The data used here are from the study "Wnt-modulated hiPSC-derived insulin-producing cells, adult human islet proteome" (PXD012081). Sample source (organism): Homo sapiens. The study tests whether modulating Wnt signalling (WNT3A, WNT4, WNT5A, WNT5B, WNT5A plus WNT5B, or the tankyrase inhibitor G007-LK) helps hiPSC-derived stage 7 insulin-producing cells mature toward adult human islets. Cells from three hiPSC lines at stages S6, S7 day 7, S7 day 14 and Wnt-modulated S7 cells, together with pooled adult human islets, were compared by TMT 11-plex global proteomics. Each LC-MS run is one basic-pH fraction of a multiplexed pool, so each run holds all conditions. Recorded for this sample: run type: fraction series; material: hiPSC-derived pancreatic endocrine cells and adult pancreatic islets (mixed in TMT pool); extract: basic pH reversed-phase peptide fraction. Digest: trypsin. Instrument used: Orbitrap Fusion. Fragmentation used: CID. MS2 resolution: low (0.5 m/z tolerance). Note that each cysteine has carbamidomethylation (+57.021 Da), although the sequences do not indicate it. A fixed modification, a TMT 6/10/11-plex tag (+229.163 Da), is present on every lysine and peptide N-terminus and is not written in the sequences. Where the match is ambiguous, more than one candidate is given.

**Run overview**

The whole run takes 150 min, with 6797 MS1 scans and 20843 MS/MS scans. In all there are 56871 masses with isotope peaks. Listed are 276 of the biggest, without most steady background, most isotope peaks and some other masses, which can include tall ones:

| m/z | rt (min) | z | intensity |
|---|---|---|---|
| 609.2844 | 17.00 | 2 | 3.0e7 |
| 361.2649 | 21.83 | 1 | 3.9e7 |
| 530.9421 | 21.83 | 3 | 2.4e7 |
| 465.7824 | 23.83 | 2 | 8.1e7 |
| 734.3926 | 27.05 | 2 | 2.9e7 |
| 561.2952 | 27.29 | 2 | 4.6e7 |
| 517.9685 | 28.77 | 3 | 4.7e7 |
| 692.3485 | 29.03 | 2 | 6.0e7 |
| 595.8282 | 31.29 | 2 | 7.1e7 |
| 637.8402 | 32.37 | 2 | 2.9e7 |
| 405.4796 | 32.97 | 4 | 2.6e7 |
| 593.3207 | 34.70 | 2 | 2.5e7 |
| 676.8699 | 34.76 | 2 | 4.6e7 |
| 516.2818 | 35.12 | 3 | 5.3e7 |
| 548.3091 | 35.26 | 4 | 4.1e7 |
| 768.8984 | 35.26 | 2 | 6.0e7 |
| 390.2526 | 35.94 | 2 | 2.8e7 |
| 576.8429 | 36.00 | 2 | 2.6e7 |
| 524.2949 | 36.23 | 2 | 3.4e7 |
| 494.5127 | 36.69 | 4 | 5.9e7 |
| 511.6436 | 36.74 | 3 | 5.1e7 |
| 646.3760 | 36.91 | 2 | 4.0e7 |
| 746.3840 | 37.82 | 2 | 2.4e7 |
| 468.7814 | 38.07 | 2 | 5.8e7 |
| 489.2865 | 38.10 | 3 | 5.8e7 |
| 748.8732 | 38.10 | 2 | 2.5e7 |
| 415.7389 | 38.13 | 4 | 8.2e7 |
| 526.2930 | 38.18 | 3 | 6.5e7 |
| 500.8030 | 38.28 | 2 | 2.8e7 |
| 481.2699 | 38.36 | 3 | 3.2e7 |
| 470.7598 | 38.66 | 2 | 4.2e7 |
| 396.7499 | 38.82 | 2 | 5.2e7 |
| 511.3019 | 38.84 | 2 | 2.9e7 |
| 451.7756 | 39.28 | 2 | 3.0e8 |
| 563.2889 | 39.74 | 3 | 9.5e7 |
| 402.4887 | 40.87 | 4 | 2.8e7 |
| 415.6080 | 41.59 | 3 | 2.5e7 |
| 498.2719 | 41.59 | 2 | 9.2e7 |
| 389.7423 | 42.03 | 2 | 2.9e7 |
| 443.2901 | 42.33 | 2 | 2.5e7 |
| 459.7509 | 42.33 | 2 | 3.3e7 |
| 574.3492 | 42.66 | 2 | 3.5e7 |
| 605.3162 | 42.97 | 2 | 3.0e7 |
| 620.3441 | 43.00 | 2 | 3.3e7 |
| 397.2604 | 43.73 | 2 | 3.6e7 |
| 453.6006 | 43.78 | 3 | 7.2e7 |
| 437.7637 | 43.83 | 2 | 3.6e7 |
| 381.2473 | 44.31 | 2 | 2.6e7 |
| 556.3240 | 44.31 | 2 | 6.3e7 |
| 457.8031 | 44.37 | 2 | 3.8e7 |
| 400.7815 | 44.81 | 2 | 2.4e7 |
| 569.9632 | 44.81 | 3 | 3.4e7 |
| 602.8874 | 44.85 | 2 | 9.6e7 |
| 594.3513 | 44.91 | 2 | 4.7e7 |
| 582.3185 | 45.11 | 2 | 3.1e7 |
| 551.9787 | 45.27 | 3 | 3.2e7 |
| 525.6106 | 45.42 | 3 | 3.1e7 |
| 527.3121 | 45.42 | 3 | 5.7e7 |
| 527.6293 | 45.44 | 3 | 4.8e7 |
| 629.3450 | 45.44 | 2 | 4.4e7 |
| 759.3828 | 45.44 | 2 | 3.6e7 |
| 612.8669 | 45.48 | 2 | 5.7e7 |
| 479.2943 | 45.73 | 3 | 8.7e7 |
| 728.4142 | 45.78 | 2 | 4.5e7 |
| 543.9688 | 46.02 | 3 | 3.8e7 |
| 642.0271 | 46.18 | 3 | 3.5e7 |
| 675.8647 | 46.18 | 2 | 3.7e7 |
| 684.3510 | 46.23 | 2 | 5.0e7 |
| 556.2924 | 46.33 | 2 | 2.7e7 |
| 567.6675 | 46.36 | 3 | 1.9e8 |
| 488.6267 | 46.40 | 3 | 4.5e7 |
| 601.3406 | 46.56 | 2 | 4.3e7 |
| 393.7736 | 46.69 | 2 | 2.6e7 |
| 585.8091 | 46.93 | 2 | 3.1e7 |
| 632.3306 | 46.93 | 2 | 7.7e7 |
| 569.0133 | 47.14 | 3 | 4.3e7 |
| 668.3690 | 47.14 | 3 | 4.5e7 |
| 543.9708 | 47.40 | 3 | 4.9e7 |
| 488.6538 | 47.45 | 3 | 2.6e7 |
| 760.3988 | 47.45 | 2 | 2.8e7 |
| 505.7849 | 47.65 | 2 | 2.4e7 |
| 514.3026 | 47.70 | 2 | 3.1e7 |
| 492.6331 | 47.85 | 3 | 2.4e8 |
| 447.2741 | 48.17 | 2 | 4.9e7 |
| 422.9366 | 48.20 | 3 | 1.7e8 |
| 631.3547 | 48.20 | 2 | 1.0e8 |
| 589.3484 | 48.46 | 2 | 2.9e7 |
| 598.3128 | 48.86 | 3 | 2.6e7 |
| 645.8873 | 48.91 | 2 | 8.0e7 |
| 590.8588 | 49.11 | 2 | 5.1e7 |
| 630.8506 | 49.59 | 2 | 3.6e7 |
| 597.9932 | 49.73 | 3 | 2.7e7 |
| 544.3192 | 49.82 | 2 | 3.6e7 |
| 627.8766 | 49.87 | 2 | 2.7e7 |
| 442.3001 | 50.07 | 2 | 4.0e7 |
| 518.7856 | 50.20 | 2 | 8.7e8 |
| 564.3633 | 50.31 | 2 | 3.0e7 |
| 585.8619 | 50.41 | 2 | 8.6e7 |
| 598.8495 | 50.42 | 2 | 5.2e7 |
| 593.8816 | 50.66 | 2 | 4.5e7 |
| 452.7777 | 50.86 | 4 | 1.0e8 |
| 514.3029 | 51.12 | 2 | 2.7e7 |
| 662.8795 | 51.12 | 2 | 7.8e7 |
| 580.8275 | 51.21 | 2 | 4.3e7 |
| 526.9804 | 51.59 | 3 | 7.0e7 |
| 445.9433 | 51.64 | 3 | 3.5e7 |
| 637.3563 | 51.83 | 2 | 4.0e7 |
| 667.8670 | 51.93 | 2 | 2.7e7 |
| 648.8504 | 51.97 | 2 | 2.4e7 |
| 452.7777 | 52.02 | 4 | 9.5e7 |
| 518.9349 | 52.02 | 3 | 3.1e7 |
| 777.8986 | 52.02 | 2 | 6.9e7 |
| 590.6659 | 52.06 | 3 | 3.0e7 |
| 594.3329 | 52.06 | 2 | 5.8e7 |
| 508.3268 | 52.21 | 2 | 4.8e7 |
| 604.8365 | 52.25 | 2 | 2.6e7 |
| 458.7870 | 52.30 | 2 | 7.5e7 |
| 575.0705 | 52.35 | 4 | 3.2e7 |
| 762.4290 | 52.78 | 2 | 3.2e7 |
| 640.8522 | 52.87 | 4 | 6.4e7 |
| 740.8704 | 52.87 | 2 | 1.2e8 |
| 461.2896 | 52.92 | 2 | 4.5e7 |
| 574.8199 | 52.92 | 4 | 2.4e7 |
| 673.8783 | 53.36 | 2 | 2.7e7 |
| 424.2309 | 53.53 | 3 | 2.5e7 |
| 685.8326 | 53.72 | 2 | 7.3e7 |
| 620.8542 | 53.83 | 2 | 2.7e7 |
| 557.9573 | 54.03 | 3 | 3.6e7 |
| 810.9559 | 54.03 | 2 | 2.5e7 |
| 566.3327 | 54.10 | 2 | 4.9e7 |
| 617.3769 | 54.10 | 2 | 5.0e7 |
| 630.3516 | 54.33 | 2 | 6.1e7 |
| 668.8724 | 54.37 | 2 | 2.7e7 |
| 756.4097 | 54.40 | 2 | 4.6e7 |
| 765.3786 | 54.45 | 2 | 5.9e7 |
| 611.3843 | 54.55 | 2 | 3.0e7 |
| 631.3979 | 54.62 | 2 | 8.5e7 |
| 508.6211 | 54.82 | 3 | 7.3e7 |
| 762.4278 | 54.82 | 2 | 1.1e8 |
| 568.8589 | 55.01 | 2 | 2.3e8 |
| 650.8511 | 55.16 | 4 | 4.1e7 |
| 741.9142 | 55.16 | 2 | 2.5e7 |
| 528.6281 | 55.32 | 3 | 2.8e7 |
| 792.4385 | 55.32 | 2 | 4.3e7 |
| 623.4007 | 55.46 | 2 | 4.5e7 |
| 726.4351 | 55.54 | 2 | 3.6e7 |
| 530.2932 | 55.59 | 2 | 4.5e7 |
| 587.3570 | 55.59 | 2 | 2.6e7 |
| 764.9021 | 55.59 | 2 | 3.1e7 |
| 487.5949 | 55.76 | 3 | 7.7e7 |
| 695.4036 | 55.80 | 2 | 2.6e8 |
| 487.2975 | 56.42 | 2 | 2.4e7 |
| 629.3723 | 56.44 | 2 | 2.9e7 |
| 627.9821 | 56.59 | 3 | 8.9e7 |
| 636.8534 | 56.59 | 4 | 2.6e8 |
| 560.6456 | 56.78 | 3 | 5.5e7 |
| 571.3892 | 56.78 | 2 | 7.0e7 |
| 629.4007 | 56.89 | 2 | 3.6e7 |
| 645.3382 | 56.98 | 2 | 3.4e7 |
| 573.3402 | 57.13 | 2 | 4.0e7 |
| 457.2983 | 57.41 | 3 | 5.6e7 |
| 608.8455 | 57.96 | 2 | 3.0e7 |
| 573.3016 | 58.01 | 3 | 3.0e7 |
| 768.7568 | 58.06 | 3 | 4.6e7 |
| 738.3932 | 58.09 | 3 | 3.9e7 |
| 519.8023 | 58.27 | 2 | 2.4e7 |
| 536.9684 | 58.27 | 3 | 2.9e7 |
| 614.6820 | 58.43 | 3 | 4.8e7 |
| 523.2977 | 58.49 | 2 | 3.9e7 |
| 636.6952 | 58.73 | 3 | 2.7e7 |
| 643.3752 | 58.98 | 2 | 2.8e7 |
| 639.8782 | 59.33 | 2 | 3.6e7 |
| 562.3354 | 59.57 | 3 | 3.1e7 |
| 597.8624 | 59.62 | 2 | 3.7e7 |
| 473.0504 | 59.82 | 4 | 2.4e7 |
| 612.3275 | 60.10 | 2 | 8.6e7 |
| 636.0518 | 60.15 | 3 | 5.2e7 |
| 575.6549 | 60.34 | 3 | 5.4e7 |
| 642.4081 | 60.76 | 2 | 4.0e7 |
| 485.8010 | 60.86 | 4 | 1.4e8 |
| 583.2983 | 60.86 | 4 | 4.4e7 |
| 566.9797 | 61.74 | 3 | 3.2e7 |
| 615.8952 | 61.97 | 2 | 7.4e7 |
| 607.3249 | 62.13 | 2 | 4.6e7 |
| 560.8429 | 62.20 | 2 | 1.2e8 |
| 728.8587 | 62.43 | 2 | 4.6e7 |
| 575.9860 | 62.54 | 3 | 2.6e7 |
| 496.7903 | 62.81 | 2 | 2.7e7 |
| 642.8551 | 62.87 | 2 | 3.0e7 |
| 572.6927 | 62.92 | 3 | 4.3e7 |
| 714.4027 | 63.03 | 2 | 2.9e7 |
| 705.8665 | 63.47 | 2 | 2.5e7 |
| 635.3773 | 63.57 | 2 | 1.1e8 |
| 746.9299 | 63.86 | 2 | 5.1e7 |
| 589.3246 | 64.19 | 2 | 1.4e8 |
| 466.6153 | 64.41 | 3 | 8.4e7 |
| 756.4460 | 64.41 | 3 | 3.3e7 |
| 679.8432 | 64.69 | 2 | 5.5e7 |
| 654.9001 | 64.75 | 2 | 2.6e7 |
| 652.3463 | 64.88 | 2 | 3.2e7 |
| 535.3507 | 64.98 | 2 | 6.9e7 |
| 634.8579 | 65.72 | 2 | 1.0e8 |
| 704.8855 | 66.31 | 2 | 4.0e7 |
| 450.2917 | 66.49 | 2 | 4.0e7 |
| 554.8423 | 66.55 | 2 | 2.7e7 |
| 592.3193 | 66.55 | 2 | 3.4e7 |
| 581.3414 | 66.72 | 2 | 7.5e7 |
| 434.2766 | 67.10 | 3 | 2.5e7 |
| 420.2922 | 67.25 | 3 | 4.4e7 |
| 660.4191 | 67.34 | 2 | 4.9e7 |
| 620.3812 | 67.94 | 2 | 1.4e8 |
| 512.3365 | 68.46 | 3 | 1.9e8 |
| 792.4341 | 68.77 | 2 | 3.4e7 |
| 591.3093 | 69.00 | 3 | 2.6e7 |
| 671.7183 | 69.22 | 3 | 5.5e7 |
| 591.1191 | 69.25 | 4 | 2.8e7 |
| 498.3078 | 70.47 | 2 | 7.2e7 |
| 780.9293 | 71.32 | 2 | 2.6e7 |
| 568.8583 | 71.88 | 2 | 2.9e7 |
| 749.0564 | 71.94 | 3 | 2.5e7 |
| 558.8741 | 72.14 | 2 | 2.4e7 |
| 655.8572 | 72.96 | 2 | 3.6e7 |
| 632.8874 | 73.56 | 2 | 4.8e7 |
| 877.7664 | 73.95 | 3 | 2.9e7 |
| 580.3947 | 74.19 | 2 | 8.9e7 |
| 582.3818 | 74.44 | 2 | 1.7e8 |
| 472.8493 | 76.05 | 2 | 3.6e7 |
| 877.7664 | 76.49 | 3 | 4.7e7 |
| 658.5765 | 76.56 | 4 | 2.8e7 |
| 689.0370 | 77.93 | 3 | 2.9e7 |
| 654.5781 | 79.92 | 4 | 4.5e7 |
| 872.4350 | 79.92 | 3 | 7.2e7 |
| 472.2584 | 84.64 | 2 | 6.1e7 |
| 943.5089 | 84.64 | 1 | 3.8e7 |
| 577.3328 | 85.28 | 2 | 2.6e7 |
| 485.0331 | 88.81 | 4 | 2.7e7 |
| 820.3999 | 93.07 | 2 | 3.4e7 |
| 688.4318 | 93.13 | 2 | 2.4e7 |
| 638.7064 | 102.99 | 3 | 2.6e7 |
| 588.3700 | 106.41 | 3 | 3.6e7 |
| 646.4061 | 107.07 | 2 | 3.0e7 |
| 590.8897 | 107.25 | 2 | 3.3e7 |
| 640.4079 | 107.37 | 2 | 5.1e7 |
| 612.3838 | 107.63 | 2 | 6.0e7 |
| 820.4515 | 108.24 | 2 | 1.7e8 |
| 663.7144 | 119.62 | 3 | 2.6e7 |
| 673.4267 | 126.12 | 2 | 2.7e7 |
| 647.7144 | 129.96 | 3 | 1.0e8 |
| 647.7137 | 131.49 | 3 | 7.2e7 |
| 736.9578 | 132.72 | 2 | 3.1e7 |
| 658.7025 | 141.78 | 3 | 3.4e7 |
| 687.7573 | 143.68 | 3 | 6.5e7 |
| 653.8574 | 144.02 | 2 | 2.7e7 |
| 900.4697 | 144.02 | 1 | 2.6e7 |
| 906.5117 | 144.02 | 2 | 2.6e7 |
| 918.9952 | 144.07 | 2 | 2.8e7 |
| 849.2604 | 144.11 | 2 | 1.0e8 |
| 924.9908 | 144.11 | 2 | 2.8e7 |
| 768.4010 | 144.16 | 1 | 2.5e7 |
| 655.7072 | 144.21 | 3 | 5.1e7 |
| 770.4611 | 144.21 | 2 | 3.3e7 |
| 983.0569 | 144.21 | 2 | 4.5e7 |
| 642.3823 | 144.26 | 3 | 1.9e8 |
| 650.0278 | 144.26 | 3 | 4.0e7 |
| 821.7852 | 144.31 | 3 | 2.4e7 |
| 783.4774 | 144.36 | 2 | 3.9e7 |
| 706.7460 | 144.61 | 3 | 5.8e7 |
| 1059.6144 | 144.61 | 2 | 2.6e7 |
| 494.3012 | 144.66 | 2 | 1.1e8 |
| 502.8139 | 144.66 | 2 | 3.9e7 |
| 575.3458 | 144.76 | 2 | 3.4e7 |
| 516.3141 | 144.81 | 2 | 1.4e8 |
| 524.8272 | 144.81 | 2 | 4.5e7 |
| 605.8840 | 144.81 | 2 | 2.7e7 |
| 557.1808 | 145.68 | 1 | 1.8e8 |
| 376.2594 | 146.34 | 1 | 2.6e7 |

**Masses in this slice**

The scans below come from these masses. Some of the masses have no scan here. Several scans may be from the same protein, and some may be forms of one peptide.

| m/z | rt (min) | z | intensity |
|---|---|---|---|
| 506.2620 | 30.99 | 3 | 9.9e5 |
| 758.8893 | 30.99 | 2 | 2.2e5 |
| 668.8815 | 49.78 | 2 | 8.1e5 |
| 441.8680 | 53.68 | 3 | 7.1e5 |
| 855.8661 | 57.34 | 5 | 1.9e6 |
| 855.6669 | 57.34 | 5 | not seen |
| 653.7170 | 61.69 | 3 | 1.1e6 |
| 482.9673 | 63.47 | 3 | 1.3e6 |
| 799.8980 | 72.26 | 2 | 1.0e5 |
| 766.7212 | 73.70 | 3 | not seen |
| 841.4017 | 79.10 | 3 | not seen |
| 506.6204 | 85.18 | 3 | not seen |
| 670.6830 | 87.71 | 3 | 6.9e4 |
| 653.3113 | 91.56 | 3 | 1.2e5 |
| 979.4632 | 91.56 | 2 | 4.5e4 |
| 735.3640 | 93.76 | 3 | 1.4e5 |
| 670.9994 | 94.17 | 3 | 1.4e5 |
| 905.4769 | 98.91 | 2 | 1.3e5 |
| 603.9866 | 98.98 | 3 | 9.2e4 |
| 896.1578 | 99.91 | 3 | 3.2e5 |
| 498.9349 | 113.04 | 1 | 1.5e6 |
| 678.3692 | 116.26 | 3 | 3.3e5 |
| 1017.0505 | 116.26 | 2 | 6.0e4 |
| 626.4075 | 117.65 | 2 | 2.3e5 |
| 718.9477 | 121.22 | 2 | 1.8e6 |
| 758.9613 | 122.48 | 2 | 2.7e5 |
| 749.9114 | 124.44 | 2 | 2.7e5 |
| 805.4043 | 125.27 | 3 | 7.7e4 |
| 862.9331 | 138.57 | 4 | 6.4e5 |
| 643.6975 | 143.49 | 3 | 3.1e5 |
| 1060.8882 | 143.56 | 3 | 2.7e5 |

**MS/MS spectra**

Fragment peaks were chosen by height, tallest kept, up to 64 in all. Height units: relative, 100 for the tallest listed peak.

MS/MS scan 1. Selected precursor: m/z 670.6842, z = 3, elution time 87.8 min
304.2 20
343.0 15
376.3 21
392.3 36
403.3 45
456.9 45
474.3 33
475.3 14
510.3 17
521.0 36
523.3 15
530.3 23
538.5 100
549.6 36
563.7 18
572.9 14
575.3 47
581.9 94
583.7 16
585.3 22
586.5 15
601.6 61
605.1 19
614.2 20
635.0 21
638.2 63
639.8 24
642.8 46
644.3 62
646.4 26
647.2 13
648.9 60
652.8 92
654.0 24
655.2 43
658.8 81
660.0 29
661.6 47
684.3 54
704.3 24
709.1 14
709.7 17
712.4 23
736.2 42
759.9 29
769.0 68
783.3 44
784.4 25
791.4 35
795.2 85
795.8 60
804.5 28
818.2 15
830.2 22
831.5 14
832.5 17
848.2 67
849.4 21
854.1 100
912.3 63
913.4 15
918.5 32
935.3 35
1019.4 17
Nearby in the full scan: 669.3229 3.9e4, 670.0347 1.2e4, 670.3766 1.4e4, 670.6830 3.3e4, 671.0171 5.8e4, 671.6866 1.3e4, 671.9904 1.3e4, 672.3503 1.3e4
Best candidate: IGNAVVEYSGSETAVER, 99%
Source protein: A disintegrin and metalloproteinase with thrombospondin motifs 9 (ADAMTS9, Q9P2N4)
Peak annotations: 304.2: y2 | 343.0: b1 | 403.3: y3 | 474.3: y4 | 475.3: y4 iso1 | 538.5: b8 2+ | 549.6: y10 2+ | 572.9: b9-H2O 2+ | 575.3: y5 | 581.9: b9 2+ | 585.3: b4 | 614.2: y11 2+ | 684.3: b5 | 704.3: y6 | 759.9: b13-H2O 2+ | 769.0: b13 2+ | 783.3: b6 | 784.4: b6 iso1 | 791.4: y7 | 804.5: b14 2+ | 848.2: y8 | 854.1: b15 2+ | 912.3: b7 | 913.4: b7 iso1 | 918.5: b16 2+ | 935.3: y9

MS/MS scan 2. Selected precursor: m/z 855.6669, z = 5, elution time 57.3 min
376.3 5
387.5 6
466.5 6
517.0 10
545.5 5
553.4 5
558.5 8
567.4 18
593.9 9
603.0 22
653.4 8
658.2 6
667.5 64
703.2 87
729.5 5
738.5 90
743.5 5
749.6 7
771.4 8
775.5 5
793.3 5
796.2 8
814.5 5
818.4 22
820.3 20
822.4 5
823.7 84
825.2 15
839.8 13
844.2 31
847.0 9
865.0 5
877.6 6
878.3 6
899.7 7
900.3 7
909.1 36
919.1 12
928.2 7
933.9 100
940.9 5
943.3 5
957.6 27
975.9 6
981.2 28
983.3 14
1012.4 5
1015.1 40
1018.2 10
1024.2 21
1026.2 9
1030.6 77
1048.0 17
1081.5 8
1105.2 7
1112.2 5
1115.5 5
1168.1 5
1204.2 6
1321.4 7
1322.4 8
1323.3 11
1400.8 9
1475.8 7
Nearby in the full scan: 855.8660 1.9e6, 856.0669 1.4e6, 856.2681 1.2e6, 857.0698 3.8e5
Best candidate: KGEGTTTAEAAPATGSKPDEPGKAGETPSEEK, 99%
Source protein: Neuromodulin (GAP43, P17677)
Peak annotations: 376.3: y1 | 466.5: b5 2+ | 517.0: b6 2+ | 553.4: y8 2+ | 567.4: b7 2+ | 603.0: b8 2+ | 667.5: b9 2+ | 703.2: b10 2+ | 738.5: b11 2+ | 818.4: y5 | 820.3: b19 3+ | 825.2: y17 3+ | 844.2: y18 3+ | 909.1: y13 2+ | 933.9: y21 3+ | 957.6: y22 3+ or y14-H2O 2+ | 981.2: y23 3+ | 1015.1: y15 2+ | 1024.2: y24 3+ | 1030.6: y7-H2O | 1048.0: y25 3+ | 1081.5: y26 3+ | 1168.1: y29 3+ | 1475.8: b11

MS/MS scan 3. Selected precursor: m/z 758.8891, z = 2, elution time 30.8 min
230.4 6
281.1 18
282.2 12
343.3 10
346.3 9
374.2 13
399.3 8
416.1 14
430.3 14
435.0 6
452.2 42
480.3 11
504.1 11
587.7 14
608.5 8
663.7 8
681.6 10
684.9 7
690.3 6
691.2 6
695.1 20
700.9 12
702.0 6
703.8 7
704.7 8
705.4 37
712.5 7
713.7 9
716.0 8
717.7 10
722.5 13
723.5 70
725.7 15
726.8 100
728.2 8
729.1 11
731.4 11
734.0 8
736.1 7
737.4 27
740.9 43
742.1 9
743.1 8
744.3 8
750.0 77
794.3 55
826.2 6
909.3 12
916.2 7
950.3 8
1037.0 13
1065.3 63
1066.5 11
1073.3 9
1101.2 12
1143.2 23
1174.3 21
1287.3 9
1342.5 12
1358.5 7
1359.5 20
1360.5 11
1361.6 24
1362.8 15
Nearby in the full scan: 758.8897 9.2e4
Best candidate: LHQDINDYNR, 99%
Source protein: E3 ubiquitin-protein ligase RNF170 (RNF170, Q96K19)
Peak annotations: 343.3: b1 | 435.0: y3-NH3 | 452.2: a2 or y3 | 480.3: b2 | 587.7: y9 2+ | 705.4: b4-H2O | 723.5: b4 | 750.0: prec-H2O 2+ | 794.3: y6 | 909.3: y7 | 950.3: b6 | 1065.3: b7 | 1174.3: y9 | 1342.5: b9

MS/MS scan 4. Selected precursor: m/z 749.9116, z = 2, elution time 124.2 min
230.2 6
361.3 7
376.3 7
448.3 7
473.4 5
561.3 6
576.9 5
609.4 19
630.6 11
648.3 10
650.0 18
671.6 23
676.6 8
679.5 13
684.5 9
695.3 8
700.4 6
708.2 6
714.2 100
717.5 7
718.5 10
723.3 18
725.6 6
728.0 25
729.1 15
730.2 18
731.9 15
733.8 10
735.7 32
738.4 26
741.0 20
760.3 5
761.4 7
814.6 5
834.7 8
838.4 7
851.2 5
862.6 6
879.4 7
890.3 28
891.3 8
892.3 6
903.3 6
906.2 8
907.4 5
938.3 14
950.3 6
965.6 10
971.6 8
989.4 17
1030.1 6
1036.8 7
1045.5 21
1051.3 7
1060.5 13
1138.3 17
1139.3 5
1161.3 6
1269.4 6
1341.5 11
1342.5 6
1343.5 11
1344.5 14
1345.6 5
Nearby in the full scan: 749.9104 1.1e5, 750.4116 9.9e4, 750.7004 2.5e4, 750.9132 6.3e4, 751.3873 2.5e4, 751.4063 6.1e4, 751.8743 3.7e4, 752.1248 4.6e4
Best candidate: MSLSLEVATYR, 99%
Source protein: Nestin (NES, P48681)
Peak annotations: 561.3: b3 | 609.4: y5 | 648.3: b4 | 738.4: y6 | 741.0: prec-H2O 2+ | 761.4: b5 | 851.2: y7 | 890.3: b6 | 891.3: b6 iso1 | 938.3: y8 | 971.6: b7-H2O | 989.4: b7 | 1051.3: y9 | 1060.5: b8 | 1138.3: y10 | 1139.3: y10 iso1

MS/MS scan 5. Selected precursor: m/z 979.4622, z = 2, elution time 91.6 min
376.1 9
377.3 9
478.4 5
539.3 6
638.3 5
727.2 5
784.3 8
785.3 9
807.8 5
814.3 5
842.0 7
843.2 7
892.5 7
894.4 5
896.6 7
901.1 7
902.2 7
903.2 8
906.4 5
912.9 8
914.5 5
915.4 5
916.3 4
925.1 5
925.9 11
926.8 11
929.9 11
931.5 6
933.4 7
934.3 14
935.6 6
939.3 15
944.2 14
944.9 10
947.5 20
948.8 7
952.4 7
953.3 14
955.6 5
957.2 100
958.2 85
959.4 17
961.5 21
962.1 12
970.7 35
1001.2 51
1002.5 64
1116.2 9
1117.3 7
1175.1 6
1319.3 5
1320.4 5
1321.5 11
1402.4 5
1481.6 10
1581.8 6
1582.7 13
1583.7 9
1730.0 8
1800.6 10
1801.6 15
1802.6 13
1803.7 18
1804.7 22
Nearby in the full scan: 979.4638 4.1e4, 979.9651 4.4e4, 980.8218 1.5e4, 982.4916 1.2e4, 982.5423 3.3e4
Best candidate: FTCGFDGCGSTYK, 99%
Source protein: Zinc finger protein Rlf (RLF, Q13129)
Peak annotations: 376.1: y1 | 539.3: y2 | 638.3: b3 | 727.2: y4 | 784.3: y5 | 814.3: a5 | 842.0: b5 | 939.3: b6-H2O | 944.2: y6 | 957.2: b6 | 1001.2: y7 | 1116.2: y8 | 1117.3: y8 iso1 | 1320.4: y10

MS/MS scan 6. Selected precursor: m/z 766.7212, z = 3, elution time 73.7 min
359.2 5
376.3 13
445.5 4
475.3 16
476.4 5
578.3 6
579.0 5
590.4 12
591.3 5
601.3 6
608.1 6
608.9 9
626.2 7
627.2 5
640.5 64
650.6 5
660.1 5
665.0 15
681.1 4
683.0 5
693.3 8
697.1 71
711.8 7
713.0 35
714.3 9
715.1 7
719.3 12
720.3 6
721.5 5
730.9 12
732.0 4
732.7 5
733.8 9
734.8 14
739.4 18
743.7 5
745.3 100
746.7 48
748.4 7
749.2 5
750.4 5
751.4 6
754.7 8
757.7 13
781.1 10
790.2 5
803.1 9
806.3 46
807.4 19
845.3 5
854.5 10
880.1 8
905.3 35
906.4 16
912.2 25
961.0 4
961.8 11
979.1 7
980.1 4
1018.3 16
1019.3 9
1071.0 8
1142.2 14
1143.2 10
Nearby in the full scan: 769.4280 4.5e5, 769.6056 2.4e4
Best candidate: SNM[Oxidation]DGSAAYHLVSEDVK isolated at M+1, 98%
Source protein: Sortilin-related receptor (SORL1, Q92673)
Peak annotations: 376.3: y1 | 475.3: y2 | 476.4: y2 iso1 | 590.4: y3 | 591.3: y3 iso1 | 640.5: b10 2+ | 693.3: b4 | 697.1: b11 2+ | 719.3: y4 | 720.3: y4 iso1 | 730.9: y11 2+ | 746.7: b12 2+ | 803.1: y13 2+ | 806.3: y5 | 807.4: y5 iso1 | 854.5: b14 2+ | 905.3: y6 | 906.4: y6 iso1 | 912.2: b15 2+ | 961.8: b16 2+ | 1018.3: y7 | 1019.3: y7 iso1 | 1142.2: b9 | 1143.2: b9 iso1

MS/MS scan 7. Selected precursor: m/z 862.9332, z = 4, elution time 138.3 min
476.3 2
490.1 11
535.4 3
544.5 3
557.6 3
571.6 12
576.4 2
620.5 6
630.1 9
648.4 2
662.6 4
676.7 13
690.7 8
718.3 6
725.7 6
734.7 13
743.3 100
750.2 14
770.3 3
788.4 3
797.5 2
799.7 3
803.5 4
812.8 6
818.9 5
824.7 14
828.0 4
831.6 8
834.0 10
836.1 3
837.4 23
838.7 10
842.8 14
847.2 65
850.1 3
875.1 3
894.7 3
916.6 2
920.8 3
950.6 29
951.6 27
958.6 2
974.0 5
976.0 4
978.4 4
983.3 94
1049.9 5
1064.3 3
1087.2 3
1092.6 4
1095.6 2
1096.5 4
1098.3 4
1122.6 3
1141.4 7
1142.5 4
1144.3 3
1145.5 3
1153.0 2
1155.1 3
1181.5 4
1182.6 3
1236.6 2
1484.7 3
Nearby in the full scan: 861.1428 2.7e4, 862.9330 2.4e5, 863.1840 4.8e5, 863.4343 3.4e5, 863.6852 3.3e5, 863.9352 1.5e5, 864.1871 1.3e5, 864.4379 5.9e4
Best candidate: YKVEYPIM[Oxidation]YSTDPENGHIFNCIQR, 99%
Source protein: Glutathione S-transferase 3, mitochondrial (MGST3, O14880)
Peak annotations: 571.6: b5 2+ | 576.4: y4 | 630.1: y10 2+ | 676.7: b7 2+ | 743.3: y12 2+ | 750.2: b8 2+ or b2 | 824.7: y20 3+ | 834.0: b17 3+ | 837.4: y6 | 950.6: y7 | 976.0: y16 2+ | 978.4: b4 | 983.3: b12 2+ | 1484.7: y12

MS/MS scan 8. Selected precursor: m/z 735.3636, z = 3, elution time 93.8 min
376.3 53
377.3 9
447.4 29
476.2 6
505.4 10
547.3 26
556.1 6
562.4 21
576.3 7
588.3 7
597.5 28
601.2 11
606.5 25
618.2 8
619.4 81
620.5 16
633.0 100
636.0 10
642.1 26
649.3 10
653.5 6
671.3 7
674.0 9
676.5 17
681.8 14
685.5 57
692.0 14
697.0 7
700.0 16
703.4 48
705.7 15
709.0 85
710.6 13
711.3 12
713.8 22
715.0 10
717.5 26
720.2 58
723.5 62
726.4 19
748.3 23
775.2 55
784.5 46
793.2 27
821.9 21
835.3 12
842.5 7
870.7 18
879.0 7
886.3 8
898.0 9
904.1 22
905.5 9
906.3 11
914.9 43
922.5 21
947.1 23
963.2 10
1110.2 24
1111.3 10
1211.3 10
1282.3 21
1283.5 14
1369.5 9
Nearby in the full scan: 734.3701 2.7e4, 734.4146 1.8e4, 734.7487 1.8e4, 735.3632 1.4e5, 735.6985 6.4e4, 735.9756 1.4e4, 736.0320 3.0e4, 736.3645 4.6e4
Best candidate: WTTEDTFTASSEGDAK, 99%
Source protein: Protein mab-21-like 4 (MAB21L4, Q08AI8)
Peak annotations: 376.3: y1 | 377.3: y1 iso1 | 447.4: y2 | 562.4: y3 | 597.5: b8-H2O 2+ | 606.5: b8 2+ | 618.2: b3 | 619.4: y4 | 620.5: y4 iso1 | 633.0: b9-H2O 2+ | 642.1: b9 2+ | 676.5: b10-H2O 2+ | 685.5: b10 2+ | 748.3: y5 | 784.5: b12-H2O 2+ | 821.9: b13 2+ | 835.3: y6 | 905.5: y7-NH3 | 914.9: b15 2+ | 922.5: y7 | 1369.5: b10

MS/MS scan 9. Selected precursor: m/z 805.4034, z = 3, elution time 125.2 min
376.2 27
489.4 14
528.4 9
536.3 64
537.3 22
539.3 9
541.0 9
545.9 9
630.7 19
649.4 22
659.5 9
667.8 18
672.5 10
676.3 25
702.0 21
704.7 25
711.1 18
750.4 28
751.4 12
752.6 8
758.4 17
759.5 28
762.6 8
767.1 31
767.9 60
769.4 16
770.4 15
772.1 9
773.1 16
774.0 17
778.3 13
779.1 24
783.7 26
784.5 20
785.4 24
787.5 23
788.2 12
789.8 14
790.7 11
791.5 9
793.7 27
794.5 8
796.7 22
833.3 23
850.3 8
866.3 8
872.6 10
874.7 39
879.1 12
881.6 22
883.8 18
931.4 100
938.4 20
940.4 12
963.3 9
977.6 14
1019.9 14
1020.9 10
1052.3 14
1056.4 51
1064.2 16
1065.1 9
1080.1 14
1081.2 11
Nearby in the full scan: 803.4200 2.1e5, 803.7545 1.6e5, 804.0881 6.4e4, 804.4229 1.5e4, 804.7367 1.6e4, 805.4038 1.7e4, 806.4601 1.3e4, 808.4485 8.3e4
Best candidate: NISQCM[Oxidation]TPDQLMTLCK, 98%
Source protein: HEAT repeat-containing protein 3 (HEATR3, Q7Z4Q2)
Peak annotations: 376.2: y1 | 536.3: y2 | 537.3: y2 iso1 | 649.4: y3 | 667.8: y9 2+ | 711.1: b10 2+ | 750.4: y4 | 751.4: y4 iso1 | 767.1: b11 2+ | 874.7: b13-H2O 2+ | 881.6: y5 | 1019.9: b15 2+

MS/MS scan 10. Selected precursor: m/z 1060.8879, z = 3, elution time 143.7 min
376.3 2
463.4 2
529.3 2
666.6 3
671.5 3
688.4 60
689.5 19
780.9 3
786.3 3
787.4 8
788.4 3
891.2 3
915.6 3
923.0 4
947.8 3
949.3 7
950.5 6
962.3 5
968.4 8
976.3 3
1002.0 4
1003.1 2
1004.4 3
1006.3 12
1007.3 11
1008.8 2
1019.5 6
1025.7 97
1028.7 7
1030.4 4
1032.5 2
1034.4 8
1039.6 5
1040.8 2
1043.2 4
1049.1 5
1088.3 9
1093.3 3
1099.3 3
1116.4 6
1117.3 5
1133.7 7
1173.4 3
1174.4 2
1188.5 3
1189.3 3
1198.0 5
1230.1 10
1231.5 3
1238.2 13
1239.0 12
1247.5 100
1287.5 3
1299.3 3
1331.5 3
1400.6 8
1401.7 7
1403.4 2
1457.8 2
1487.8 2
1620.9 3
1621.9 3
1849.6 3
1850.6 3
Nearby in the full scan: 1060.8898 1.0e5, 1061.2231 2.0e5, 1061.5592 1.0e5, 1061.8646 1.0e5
Best candidate: QLLSDYGPPSLGYTQGTGNSQVPQSK, 99%
Source protein: Cyclin-dependent kinase 2-associated protein 1 (CDK2AP1, O14519)
Peak annotations: 376.3: y1 | 688.4: y4 | 689.5: y4 iso1 | 780.9: y13 2+ | 786.3: b5 | 787.4: y5 | 788.4: y5 iso1 | 891.2: y15 2+ | 949.3: b6 | 1004.4: b17 2+ | 1006.3: b7 | 1039.6: y18 2+ | 1088.3: y19 2+ | 1133.7: b20 2+ | 1173.4: y9 | 1174.4: y9 iso1 | 1188.5: b21-H2O 2+ | 1238.2: b22-H2O 2+ | 1247.5: b22 2+ | 1287.5: b10 | 1299.3: y23 2+ | 1331.5: y11 | 1400.6: b11 | 1401.7: b11 iso1 | 1457.8: b12 | 1620.9: b13 | 1621.9: b13 iso1

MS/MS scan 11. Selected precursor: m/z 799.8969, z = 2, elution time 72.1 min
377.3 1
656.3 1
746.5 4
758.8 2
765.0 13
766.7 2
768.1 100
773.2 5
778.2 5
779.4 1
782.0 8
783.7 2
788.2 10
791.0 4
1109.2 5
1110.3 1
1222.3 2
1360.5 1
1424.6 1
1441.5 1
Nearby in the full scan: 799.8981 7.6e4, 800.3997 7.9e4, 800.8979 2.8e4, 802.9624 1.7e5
Best candidate: M[Oxidation]LPYGCLATGDR, 90%
Source protein: Phosphatidylinositol 4,5-bisphosphate 3-kinase catalytic subunit beta isoform (PIK3CB, P42338)
Peak annotations: 791.0: prec-H2O 2+ | 1109.2: y10 | 1110.3: y10 iso1 | 1424.6: b11

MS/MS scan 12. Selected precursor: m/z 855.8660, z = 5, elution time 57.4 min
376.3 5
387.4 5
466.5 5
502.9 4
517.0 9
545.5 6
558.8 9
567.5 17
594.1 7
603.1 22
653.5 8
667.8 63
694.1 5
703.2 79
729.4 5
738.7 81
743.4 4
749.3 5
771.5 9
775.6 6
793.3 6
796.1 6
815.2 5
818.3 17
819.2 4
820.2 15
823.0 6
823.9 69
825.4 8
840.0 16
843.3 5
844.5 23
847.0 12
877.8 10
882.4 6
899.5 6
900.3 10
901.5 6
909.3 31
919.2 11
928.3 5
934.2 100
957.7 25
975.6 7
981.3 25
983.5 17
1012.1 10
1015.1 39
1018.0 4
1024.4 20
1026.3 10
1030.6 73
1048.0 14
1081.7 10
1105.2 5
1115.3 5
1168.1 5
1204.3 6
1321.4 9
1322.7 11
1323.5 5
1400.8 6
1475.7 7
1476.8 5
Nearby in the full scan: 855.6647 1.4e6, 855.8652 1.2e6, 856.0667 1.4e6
Best candidate: KGEGTTTAEAAPATGSKPDEPGKAGETPSEEK isolated at M+1, 99%
Source protein: Neuromodulin (GAP43, P17677)
Peak annotations: 517.0: b6 2+ | 567.5: b7 2+ | 603.1: b8 2+ | 667.8: b9 2+ | 703.2: b10 2+ or y4-H2O | 738.7: b11 2+ | 818.3: y5 | 819.2: y5 iso1 | 820.2: b19 3+ | 844.5: y12 2+ | 877.8: y19 3+ | 909.3: y13 2+ | 919.2: y6 | 934.2: y21 3+ | 981.3: y23 3+ | 1015.1: y15 2+ | 1048.0: y7 or y25 3+ | 1081.7: y26 3+ | 1105.2: y8 | 1204.3: b8 | 1475.7: b11 | 1476.8: b11 iso1

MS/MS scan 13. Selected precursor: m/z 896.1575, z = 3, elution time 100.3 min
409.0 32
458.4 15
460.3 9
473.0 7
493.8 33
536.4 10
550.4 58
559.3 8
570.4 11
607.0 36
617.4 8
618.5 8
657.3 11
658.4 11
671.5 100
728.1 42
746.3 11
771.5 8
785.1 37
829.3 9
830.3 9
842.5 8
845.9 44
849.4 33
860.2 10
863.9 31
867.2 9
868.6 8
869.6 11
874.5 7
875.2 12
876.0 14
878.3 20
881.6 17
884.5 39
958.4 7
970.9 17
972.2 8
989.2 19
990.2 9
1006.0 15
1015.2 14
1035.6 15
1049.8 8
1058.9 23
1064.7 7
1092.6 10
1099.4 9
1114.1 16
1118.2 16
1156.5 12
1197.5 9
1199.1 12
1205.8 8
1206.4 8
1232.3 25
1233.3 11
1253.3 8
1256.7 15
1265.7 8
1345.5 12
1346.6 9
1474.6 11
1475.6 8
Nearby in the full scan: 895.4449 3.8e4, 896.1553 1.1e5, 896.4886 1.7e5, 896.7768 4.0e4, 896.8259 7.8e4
Best candidate: NKDVAIIELNENEENQVTR, 90%
Source protein: Bromodomain adjacent to zinc finger domain protein 2B (BAZ2B, Q9UIF8)
Peak annotations: 409.0: b3 2+ | 458.4: b4 2+ | 493.8: b5 2+ | 550.4: b6 2+ | 607.0: b7 2+ | 617.4: y5 | 671.5: b8 2+ | 728.1: b9 2+ | 746.3: y6 | 785.1: b10 2+ | 849.4: b11 2+ | 875.2: y7 | 958.4: a5 | 970.9: b13 2+ | 989.2: y8 | 990.2: y8 iso1 | 1035.6: b14 2+ | 1092.6: b15 2+ | 1099.4: b6 | 1118.2: y9 | 1156.5: b16 2+ | 1205.8: b17 2+ | 1232.3: y10 | 1233.3: y10 iso1 | 1256.7: b18 2+ | 1345.5: y11 | 1346.6: y11 iso1 | 1474.6: y12 | 1475.6: y12 iso1

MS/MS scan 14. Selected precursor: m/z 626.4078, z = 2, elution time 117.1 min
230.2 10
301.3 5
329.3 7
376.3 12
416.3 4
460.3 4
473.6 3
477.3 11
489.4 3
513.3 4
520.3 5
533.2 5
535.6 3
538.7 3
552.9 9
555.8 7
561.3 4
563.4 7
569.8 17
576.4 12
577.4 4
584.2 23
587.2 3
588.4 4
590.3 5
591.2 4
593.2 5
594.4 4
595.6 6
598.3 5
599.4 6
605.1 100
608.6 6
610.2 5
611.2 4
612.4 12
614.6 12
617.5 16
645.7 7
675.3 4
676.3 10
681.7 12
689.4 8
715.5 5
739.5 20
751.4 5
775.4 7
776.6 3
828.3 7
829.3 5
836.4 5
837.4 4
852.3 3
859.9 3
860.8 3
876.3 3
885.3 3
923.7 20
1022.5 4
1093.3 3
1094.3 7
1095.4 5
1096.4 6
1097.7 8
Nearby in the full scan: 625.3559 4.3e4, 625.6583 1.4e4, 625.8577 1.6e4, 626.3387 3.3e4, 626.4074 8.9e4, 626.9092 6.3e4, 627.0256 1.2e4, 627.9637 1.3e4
Best candidate: VSFLVTK, 99%
Source protein: Cytosolic carboxypeptidase 1 (AGTPBP1, Q9UPW5)
Peak annotations: 301.3: a1 | 329.3: b1 | 376.3: y1 | 416.3: b2 | 460.3: y2-NH3 | 477.3: y2 | 563.4: b3 | 576.4: y3 | 577.4: y3 iso1 | 617.5: prec-H2O 2+ | 676.3: b4 | 689.4: y4 | 775.4: b5 | 776.6: b5 iso1 | 923.7: y6

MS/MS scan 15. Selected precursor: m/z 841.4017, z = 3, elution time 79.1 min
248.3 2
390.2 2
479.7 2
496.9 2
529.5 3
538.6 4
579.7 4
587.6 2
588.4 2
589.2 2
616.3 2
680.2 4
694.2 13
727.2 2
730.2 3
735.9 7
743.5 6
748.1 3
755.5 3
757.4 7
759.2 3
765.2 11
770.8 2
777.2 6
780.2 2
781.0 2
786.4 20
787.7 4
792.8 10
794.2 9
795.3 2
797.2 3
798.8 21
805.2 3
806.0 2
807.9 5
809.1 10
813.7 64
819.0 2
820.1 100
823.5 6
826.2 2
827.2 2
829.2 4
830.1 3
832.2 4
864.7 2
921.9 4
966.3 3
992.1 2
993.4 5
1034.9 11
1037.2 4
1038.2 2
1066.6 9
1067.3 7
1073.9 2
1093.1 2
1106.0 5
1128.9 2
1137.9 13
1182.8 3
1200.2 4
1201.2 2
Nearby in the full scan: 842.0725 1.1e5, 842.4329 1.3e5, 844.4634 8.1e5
Best candidate: no peptide assigned

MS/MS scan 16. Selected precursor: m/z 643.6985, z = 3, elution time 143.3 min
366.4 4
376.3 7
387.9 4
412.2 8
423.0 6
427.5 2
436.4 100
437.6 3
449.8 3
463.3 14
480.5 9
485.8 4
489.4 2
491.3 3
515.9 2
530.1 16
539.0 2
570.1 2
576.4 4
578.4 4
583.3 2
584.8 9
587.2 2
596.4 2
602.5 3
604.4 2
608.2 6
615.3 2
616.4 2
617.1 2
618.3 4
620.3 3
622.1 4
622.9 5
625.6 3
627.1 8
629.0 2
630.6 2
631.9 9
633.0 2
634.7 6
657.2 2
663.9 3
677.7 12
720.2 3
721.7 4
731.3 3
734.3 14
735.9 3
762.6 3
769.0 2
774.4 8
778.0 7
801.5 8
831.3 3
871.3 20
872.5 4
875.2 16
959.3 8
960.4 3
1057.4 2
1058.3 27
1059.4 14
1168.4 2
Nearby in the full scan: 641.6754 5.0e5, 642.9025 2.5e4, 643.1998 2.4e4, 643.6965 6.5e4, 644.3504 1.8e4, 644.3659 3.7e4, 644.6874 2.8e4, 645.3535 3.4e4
Best candidate: IM[Oxidation]QLLDVPPGEDK, 99%
Source protein: Phenylalanine--tRNA ligase beta subunit (FARSB, Q9NSD9)
Peak annotations: 376.3: y1 | 436.4: y6 2+ | 480.5: b6 2+ | 485.8: y7 2+ | 491.3: y2 | 530.1: b7 2+ | 578.4: b8 2+ | 618.3: b3 | 620.3: y3 | 627.1: b9 2+ | 731.3: b4 | 774.4: y5 | 871.3: y6 | 872.5: y6 iso1

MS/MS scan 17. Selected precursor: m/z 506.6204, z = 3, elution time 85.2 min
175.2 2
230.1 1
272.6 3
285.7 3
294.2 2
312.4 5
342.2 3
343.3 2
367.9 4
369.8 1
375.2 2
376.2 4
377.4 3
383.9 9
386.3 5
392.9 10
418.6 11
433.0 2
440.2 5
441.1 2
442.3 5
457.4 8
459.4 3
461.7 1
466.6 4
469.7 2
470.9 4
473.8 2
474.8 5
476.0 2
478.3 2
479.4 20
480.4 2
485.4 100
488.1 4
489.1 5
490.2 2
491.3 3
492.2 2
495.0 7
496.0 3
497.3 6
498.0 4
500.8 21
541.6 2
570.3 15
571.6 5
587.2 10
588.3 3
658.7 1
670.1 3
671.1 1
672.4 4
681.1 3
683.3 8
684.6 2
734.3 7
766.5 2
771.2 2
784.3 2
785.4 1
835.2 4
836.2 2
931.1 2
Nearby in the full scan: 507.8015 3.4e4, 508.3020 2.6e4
Best candidate: VLQLTM[Oxidation]FQHR, 98%
Source protein: Zinc finger protein Rlf (RLF, Q13129)
Peak annotations: 383.9: b5-H2O 2+ | 392.9: b5 2+ | 418.6: y6 2+ | 440.2: y3 | 441.1: y3 iso1 | 442.3: b2 | 474.8: y7 2+ | 500.8: prec-H2O 3+ | 570.3: b3 | 587.2: y4 | 588.3: y4 iso1 | 672.4: b9 2+ | 683.3: b4 | 734.3: y5

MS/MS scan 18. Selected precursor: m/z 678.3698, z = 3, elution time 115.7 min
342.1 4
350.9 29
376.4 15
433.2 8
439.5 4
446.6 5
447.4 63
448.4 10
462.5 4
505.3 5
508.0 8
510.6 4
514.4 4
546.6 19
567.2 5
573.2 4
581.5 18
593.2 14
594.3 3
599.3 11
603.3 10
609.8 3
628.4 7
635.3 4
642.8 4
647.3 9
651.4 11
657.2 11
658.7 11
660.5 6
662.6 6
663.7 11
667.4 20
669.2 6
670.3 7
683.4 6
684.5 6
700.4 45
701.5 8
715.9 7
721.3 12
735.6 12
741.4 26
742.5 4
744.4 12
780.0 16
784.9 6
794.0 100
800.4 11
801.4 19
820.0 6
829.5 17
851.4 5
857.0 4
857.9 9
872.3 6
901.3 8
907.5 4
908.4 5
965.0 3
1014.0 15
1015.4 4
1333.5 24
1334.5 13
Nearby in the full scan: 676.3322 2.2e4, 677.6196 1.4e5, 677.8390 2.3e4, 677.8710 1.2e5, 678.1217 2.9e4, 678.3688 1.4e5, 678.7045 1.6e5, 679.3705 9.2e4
Best candidate: GNINICLM[Oxidation]GDPGVAK, 99%
Source protein: DNA replication licensing factor MCM7 (MCM7, P33993)
Peak annotations: 350.9: y5 2+ | 376.4: y1 | 447.4: y2 | 448.4: y2 iso1 | 508.0: b7 2+ | 510.6: y8 2+ | 514.4: b3 | 546.6: y3 | 567.2: y9 2+ | 581.5: b8 2+ | 603.3: y4 | 609.8: b9 2+ | 628.4: b4 | 647.3: y10 2+ | 667.4: b10 2+ | 683.4: y5-NH3 | 700.4: y5 | 701.5: y5 iso1 | 715.9: b11 2+ | 735.6: b12-H2O 2+ | 741.4: b5 | 742.5: b5 iso1 | 744.4: b12 2+ | 784.9: b13-H2O 2+ | 794.0: b13 2+ | 829.5: b14 2+ | 901.3: b6 | 1333.5: b10 | 1334.5: b10 iso1

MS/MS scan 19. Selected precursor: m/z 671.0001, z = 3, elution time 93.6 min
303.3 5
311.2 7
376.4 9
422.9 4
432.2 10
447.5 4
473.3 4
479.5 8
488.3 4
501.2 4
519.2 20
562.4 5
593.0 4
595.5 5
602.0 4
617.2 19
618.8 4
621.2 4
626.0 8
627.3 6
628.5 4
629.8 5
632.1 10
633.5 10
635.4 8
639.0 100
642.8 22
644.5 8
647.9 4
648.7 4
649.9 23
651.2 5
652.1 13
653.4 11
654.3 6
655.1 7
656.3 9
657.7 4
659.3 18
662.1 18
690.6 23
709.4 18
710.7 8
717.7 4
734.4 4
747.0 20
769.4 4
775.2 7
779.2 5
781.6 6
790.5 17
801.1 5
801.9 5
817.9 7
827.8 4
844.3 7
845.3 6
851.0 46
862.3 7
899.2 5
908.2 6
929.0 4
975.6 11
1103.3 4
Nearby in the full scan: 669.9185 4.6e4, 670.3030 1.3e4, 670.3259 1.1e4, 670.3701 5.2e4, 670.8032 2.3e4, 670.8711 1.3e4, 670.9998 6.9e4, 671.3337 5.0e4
Best candidate: SLDTESLQEM[Oxidation]ISEQR, 90%
Source protein: E3 ubiquitin-protein ligase LRSAM1 (LRSAM1, Q6UWE0)
Peak annotations: 303.3: y2 | 432.2: y3 | 479.5: b7-H2O 2+ | 488.3: b7 2+ | 519.2: y4 | 617.2: b9 2+ | 618.8: y10 2+ | 632.1: y5 | 690.6: b10 2+ | 747.0: b11 2+ | 790.5: b12 2+ | 862.3: b6 | 975.6: b7

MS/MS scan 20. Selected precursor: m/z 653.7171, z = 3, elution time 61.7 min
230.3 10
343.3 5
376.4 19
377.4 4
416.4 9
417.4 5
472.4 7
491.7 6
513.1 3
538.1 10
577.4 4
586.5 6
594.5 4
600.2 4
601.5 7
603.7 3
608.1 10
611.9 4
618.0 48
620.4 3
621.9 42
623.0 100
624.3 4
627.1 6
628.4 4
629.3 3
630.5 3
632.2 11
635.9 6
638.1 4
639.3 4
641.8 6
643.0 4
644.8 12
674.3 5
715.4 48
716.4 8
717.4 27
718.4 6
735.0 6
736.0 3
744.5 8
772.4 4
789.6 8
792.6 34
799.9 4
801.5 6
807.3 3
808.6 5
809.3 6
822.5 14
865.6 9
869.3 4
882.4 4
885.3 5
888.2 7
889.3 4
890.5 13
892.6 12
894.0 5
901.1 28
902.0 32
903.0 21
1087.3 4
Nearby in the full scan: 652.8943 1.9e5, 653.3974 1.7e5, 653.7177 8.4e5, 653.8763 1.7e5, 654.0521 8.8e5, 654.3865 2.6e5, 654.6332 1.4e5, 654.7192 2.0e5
Best candidate: IEQDGIKPEDK, 99%
Source protein: Neuromodulin (GAP43, P17677)
Peak annotations: 343.3: b1 | 376.4: y1 | 377.4: y1 iso1 | 472.4: b2 | 538.1: y5 2+ | 594.5: y6 2+ | 600.2: b3 | 620.4: y3 | 621.9: b7 2+ | 623.0: y7 2+ | 715.4: b4 | 716.4: b4 iso1 | 717.4: y4 | 718.4: y4 iso1 | 735.0: b9 2+ | 772.4: b5 | 792.6: b10 2+

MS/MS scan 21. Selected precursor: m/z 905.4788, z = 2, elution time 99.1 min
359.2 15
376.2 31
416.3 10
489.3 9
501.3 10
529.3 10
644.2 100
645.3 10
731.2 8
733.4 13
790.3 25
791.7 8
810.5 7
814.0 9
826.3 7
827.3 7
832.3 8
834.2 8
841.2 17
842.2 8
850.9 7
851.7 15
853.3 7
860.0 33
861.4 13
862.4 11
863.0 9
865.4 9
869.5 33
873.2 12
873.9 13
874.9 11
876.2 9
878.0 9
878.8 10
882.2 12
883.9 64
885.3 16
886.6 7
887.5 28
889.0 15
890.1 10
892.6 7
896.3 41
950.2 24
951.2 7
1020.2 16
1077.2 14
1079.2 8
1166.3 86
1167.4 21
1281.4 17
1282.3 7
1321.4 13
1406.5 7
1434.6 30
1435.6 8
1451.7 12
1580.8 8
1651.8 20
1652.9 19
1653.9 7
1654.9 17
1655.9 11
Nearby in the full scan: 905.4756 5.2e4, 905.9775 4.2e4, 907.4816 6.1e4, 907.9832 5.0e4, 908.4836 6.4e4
Best candidate: EGIDSECGPFIK, 99%
Source protein: Tyrosine-protein kinase JAK1 (JAK1, P23458)
Peak annotations: 359.2: b1 or y1-NH3 | 376.2: y1 | 416.3: b2 | 489.3: y2 | 529.3: b3 | 644.2: b4 | 645.3: b4 iso1 | 731.2: b5 | 733.4: y4 | 790.3: y5 | 832.3: a6 | 860.0: b6 | 896.3: prec-H2O 2+ | 950.2: y6 | 951.2: y6 iso1 | 1020.2: b7 | 1077.2: b8 | 1079.2: y7 | 1166.3: y8 | 1167.4: y8 iso1 | 1281.4: y9 | 1282.3: y9 iso1 | 1321.4: b10 | 1406.5: a11 | 1434.6: b11 | 1435.6: b11 iso1 | 1451.7: y11

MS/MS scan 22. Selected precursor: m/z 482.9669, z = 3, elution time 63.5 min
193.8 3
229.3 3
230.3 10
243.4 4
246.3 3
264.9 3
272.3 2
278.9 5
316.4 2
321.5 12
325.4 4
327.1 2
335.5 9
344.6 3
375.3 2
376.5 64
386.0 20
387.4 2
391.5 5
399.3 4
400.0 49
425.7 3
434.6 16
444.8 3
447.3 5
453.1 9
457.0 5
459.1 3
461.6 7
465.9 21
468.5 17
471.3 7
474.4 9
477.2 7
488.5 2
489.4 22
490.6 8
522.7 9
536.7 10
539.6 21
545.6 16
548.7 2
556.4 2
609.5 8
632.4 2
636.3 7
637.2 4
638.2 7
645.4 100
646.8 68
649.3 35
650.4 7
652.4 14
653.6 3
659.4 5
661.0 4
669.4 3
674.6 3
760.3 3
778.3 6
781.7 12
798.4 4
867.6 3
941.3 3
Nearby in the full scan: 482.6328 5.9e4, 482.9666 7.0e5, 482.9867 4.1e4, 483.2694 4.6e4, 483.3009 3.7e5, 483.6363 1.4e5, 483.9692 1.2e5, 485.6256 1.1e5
Best candidate: RVALECIK, 99%
Source protein: Golgi-specific brefeldin A-resistance guanine nucleotide exchange factor 1 (GBF1, Q92538)
Peak annotations: 335.5: b4 2+ | 376.5: y1 | 386.0: b1 | 400.0: b5 2+ | 489.4: y2 | 490.6: y2 iso1 | 536.7: b7 2+ | 556.4: b3 | 649.3: y3 | 650.4: y3 iso1 | 652.4: b4-NH3 | 653.6: b4-NH3 iso1 | 669.4: b4 | 778.3: y4 | 798.4: b5

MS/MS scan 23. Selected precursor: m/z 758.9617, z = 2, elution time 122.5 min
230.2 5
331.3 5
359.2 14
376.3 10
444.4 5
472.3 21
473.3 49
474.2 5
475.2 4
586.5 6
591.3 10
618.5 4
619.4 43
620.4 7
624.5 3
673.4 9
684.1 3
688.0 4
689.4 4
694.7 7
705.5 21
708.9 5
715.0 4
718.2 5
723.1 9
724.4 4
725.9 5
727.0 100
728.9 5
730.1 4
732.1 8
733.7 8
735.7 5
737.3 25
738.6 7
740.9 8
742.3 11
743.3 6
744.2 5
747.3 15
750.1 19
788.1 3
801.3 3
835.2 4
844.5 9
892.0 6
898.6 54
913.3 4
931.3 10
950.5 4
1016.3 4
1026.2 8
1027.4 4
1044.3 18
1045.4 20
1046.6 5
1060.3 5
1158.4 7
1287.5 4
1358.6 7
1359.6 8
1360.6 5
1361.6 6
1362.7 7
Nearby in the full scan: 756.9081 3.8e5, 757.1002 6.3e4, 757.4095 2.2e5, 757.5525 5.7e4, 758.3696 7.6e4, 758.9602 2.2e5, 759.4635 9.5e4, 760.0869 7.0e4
Best candidate: EIFPQSLPK, 99%
Source protein: Phosphatidylinositol 4,5-bisphosphate 3-kinase catalytic subunit beta isoform (PIK3CB, P42338)
Peak annotations: 331.3: a1 | 359.2: b1 | 376.3: y1 | 444.4: a2 | 472.3: b2 | 473.3: y2 | 474.2: y2 iso1 | 586.5: y3 | 591.3: a3 | 619.4: b3 | 620.4: b3 iso1 | 673.4: y4 | 750.1: prec-H2O 2+ | 844.5: b5 | 898.6: y6

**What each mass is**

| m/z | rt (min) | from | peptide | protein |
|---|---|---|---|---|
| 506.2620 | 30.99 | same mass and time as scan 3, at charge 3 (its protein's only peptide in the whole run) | LHQDINDYNR | RNF170 (rests on one peptide) |
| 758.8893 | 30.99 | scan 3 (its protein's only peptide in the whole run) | LHQDINDYNR | RNF170 (rests on one peptide) |
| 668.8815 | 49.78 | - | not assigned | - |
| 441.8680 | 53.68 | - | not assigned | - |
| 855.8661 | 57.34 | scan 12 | KGEGTTTAEAAPATGSKPDEPGKAGETPSEEK isolated at M+1 | GAP43 |
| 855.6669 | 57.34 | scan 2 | KGEGTTTAEAAPATGSKPDEPGKAGETPSEEK | GAP43 |
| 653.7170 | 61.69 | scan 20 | IEQDGIKPEDK | GAP43 |
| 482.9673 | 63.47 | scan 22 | RVALECIK | GBF1 |
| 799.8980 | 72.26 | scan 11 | M[Oxidation]LPYGCLATGDR | PIK3CB |
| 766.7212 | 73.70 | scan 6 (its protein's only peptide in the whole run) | SNM[Oxidation]DGSAAYHLVSEDVK isolated at M+1 | SORL1 (rests on one peptide) |
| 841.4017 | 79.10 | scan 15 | not assigned | - |
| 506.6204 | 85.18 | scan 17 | VLQLTM[Oxidation]FQHR | RLF |
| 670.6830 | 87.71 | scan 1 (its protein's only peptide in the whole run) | IGNAVVEYSGSETAVER | ADAMTS9 (rests on one peptide) |
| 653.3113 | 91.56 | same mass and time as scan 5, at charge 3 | FTCGFDGCGSTYK | RLF |
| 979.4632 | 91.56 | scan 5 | FTCGFDGCGSTYK | RLF |
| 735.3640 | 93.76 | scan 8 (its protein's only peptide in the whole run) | WTTEDTFTASSEGDAK | MAB21L4 (rests on one peptide) |
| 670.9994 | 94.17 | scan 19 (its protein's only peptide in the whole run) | SLDTESLQEM[Oxidation]ISEQR | LRSAM1 (rests on one peptide) |
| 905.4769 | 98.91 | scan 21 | EGIDSECGPFIK | JAK1 |
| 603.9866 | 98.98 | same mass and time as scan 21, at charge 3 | EGIDSECGPFIK | JAK1 |
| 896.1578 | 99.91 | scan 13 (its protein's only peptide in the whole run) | NKDVAIIELNENEENQVTR | BAZ2B (rests on one peptide) |
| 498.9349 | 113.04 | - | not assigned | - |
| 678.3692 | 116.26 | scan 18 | GNINICLM[Oxidation]GDPGVAK | MCM7 |
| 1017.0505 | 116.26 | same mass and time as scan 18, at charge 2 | GNINICLM[Oxidation]GDPGVAK | MCM7 |
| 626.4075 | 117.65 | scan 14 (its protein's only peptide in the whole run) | VSFLVTK | AGTPBP1 (rests on one peptide) |
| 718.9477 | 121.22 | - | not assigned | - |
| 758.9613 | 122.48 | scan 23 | EIFPQSLPK | PIK3CB |
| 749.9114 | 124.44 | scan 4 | MSLSLEVATYR | NES |
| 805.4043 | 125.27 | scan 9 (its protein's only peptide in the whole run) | NISQCM[Oxidation]TPDQLMTLCK | HEATR3 (rests on one peptide) |
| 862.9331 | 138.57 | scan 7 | YKVEYPIM[Oxidation]YSTDPENGHIFNCIQR | MGST3 |
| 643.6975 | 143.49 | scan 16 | IM[Oxidation]QLLDVPPGEDK | FARSB |
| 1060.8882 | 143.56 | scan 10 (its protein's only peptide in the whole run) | QLLSDYGPPSLGYTQGTGNSQVPQSK | CDK2AP1 (rests on one peptide) |

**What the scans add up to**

- Scans 2, 12 and 20: 2 peptides of Neuromodulin (GAP43, P17677). These scans cover residues 20-30 and 81-112 of its 238 residues.
- Scans 5 and 17: 2 peptides of Zinc finger protein Rlf (RLF, Q13129). These scans cover residues 954-966 and 1159-1168 of its 1914 residues.
- Scans 11 and 23: 2 peptides of Phosphatidylinositol 4,5-bisphosphate 3-kinase catalytic subunit beta isoform (PIK3CB, P42338). These scans cover residues 567-575 and 836-847 of its 1070 residues.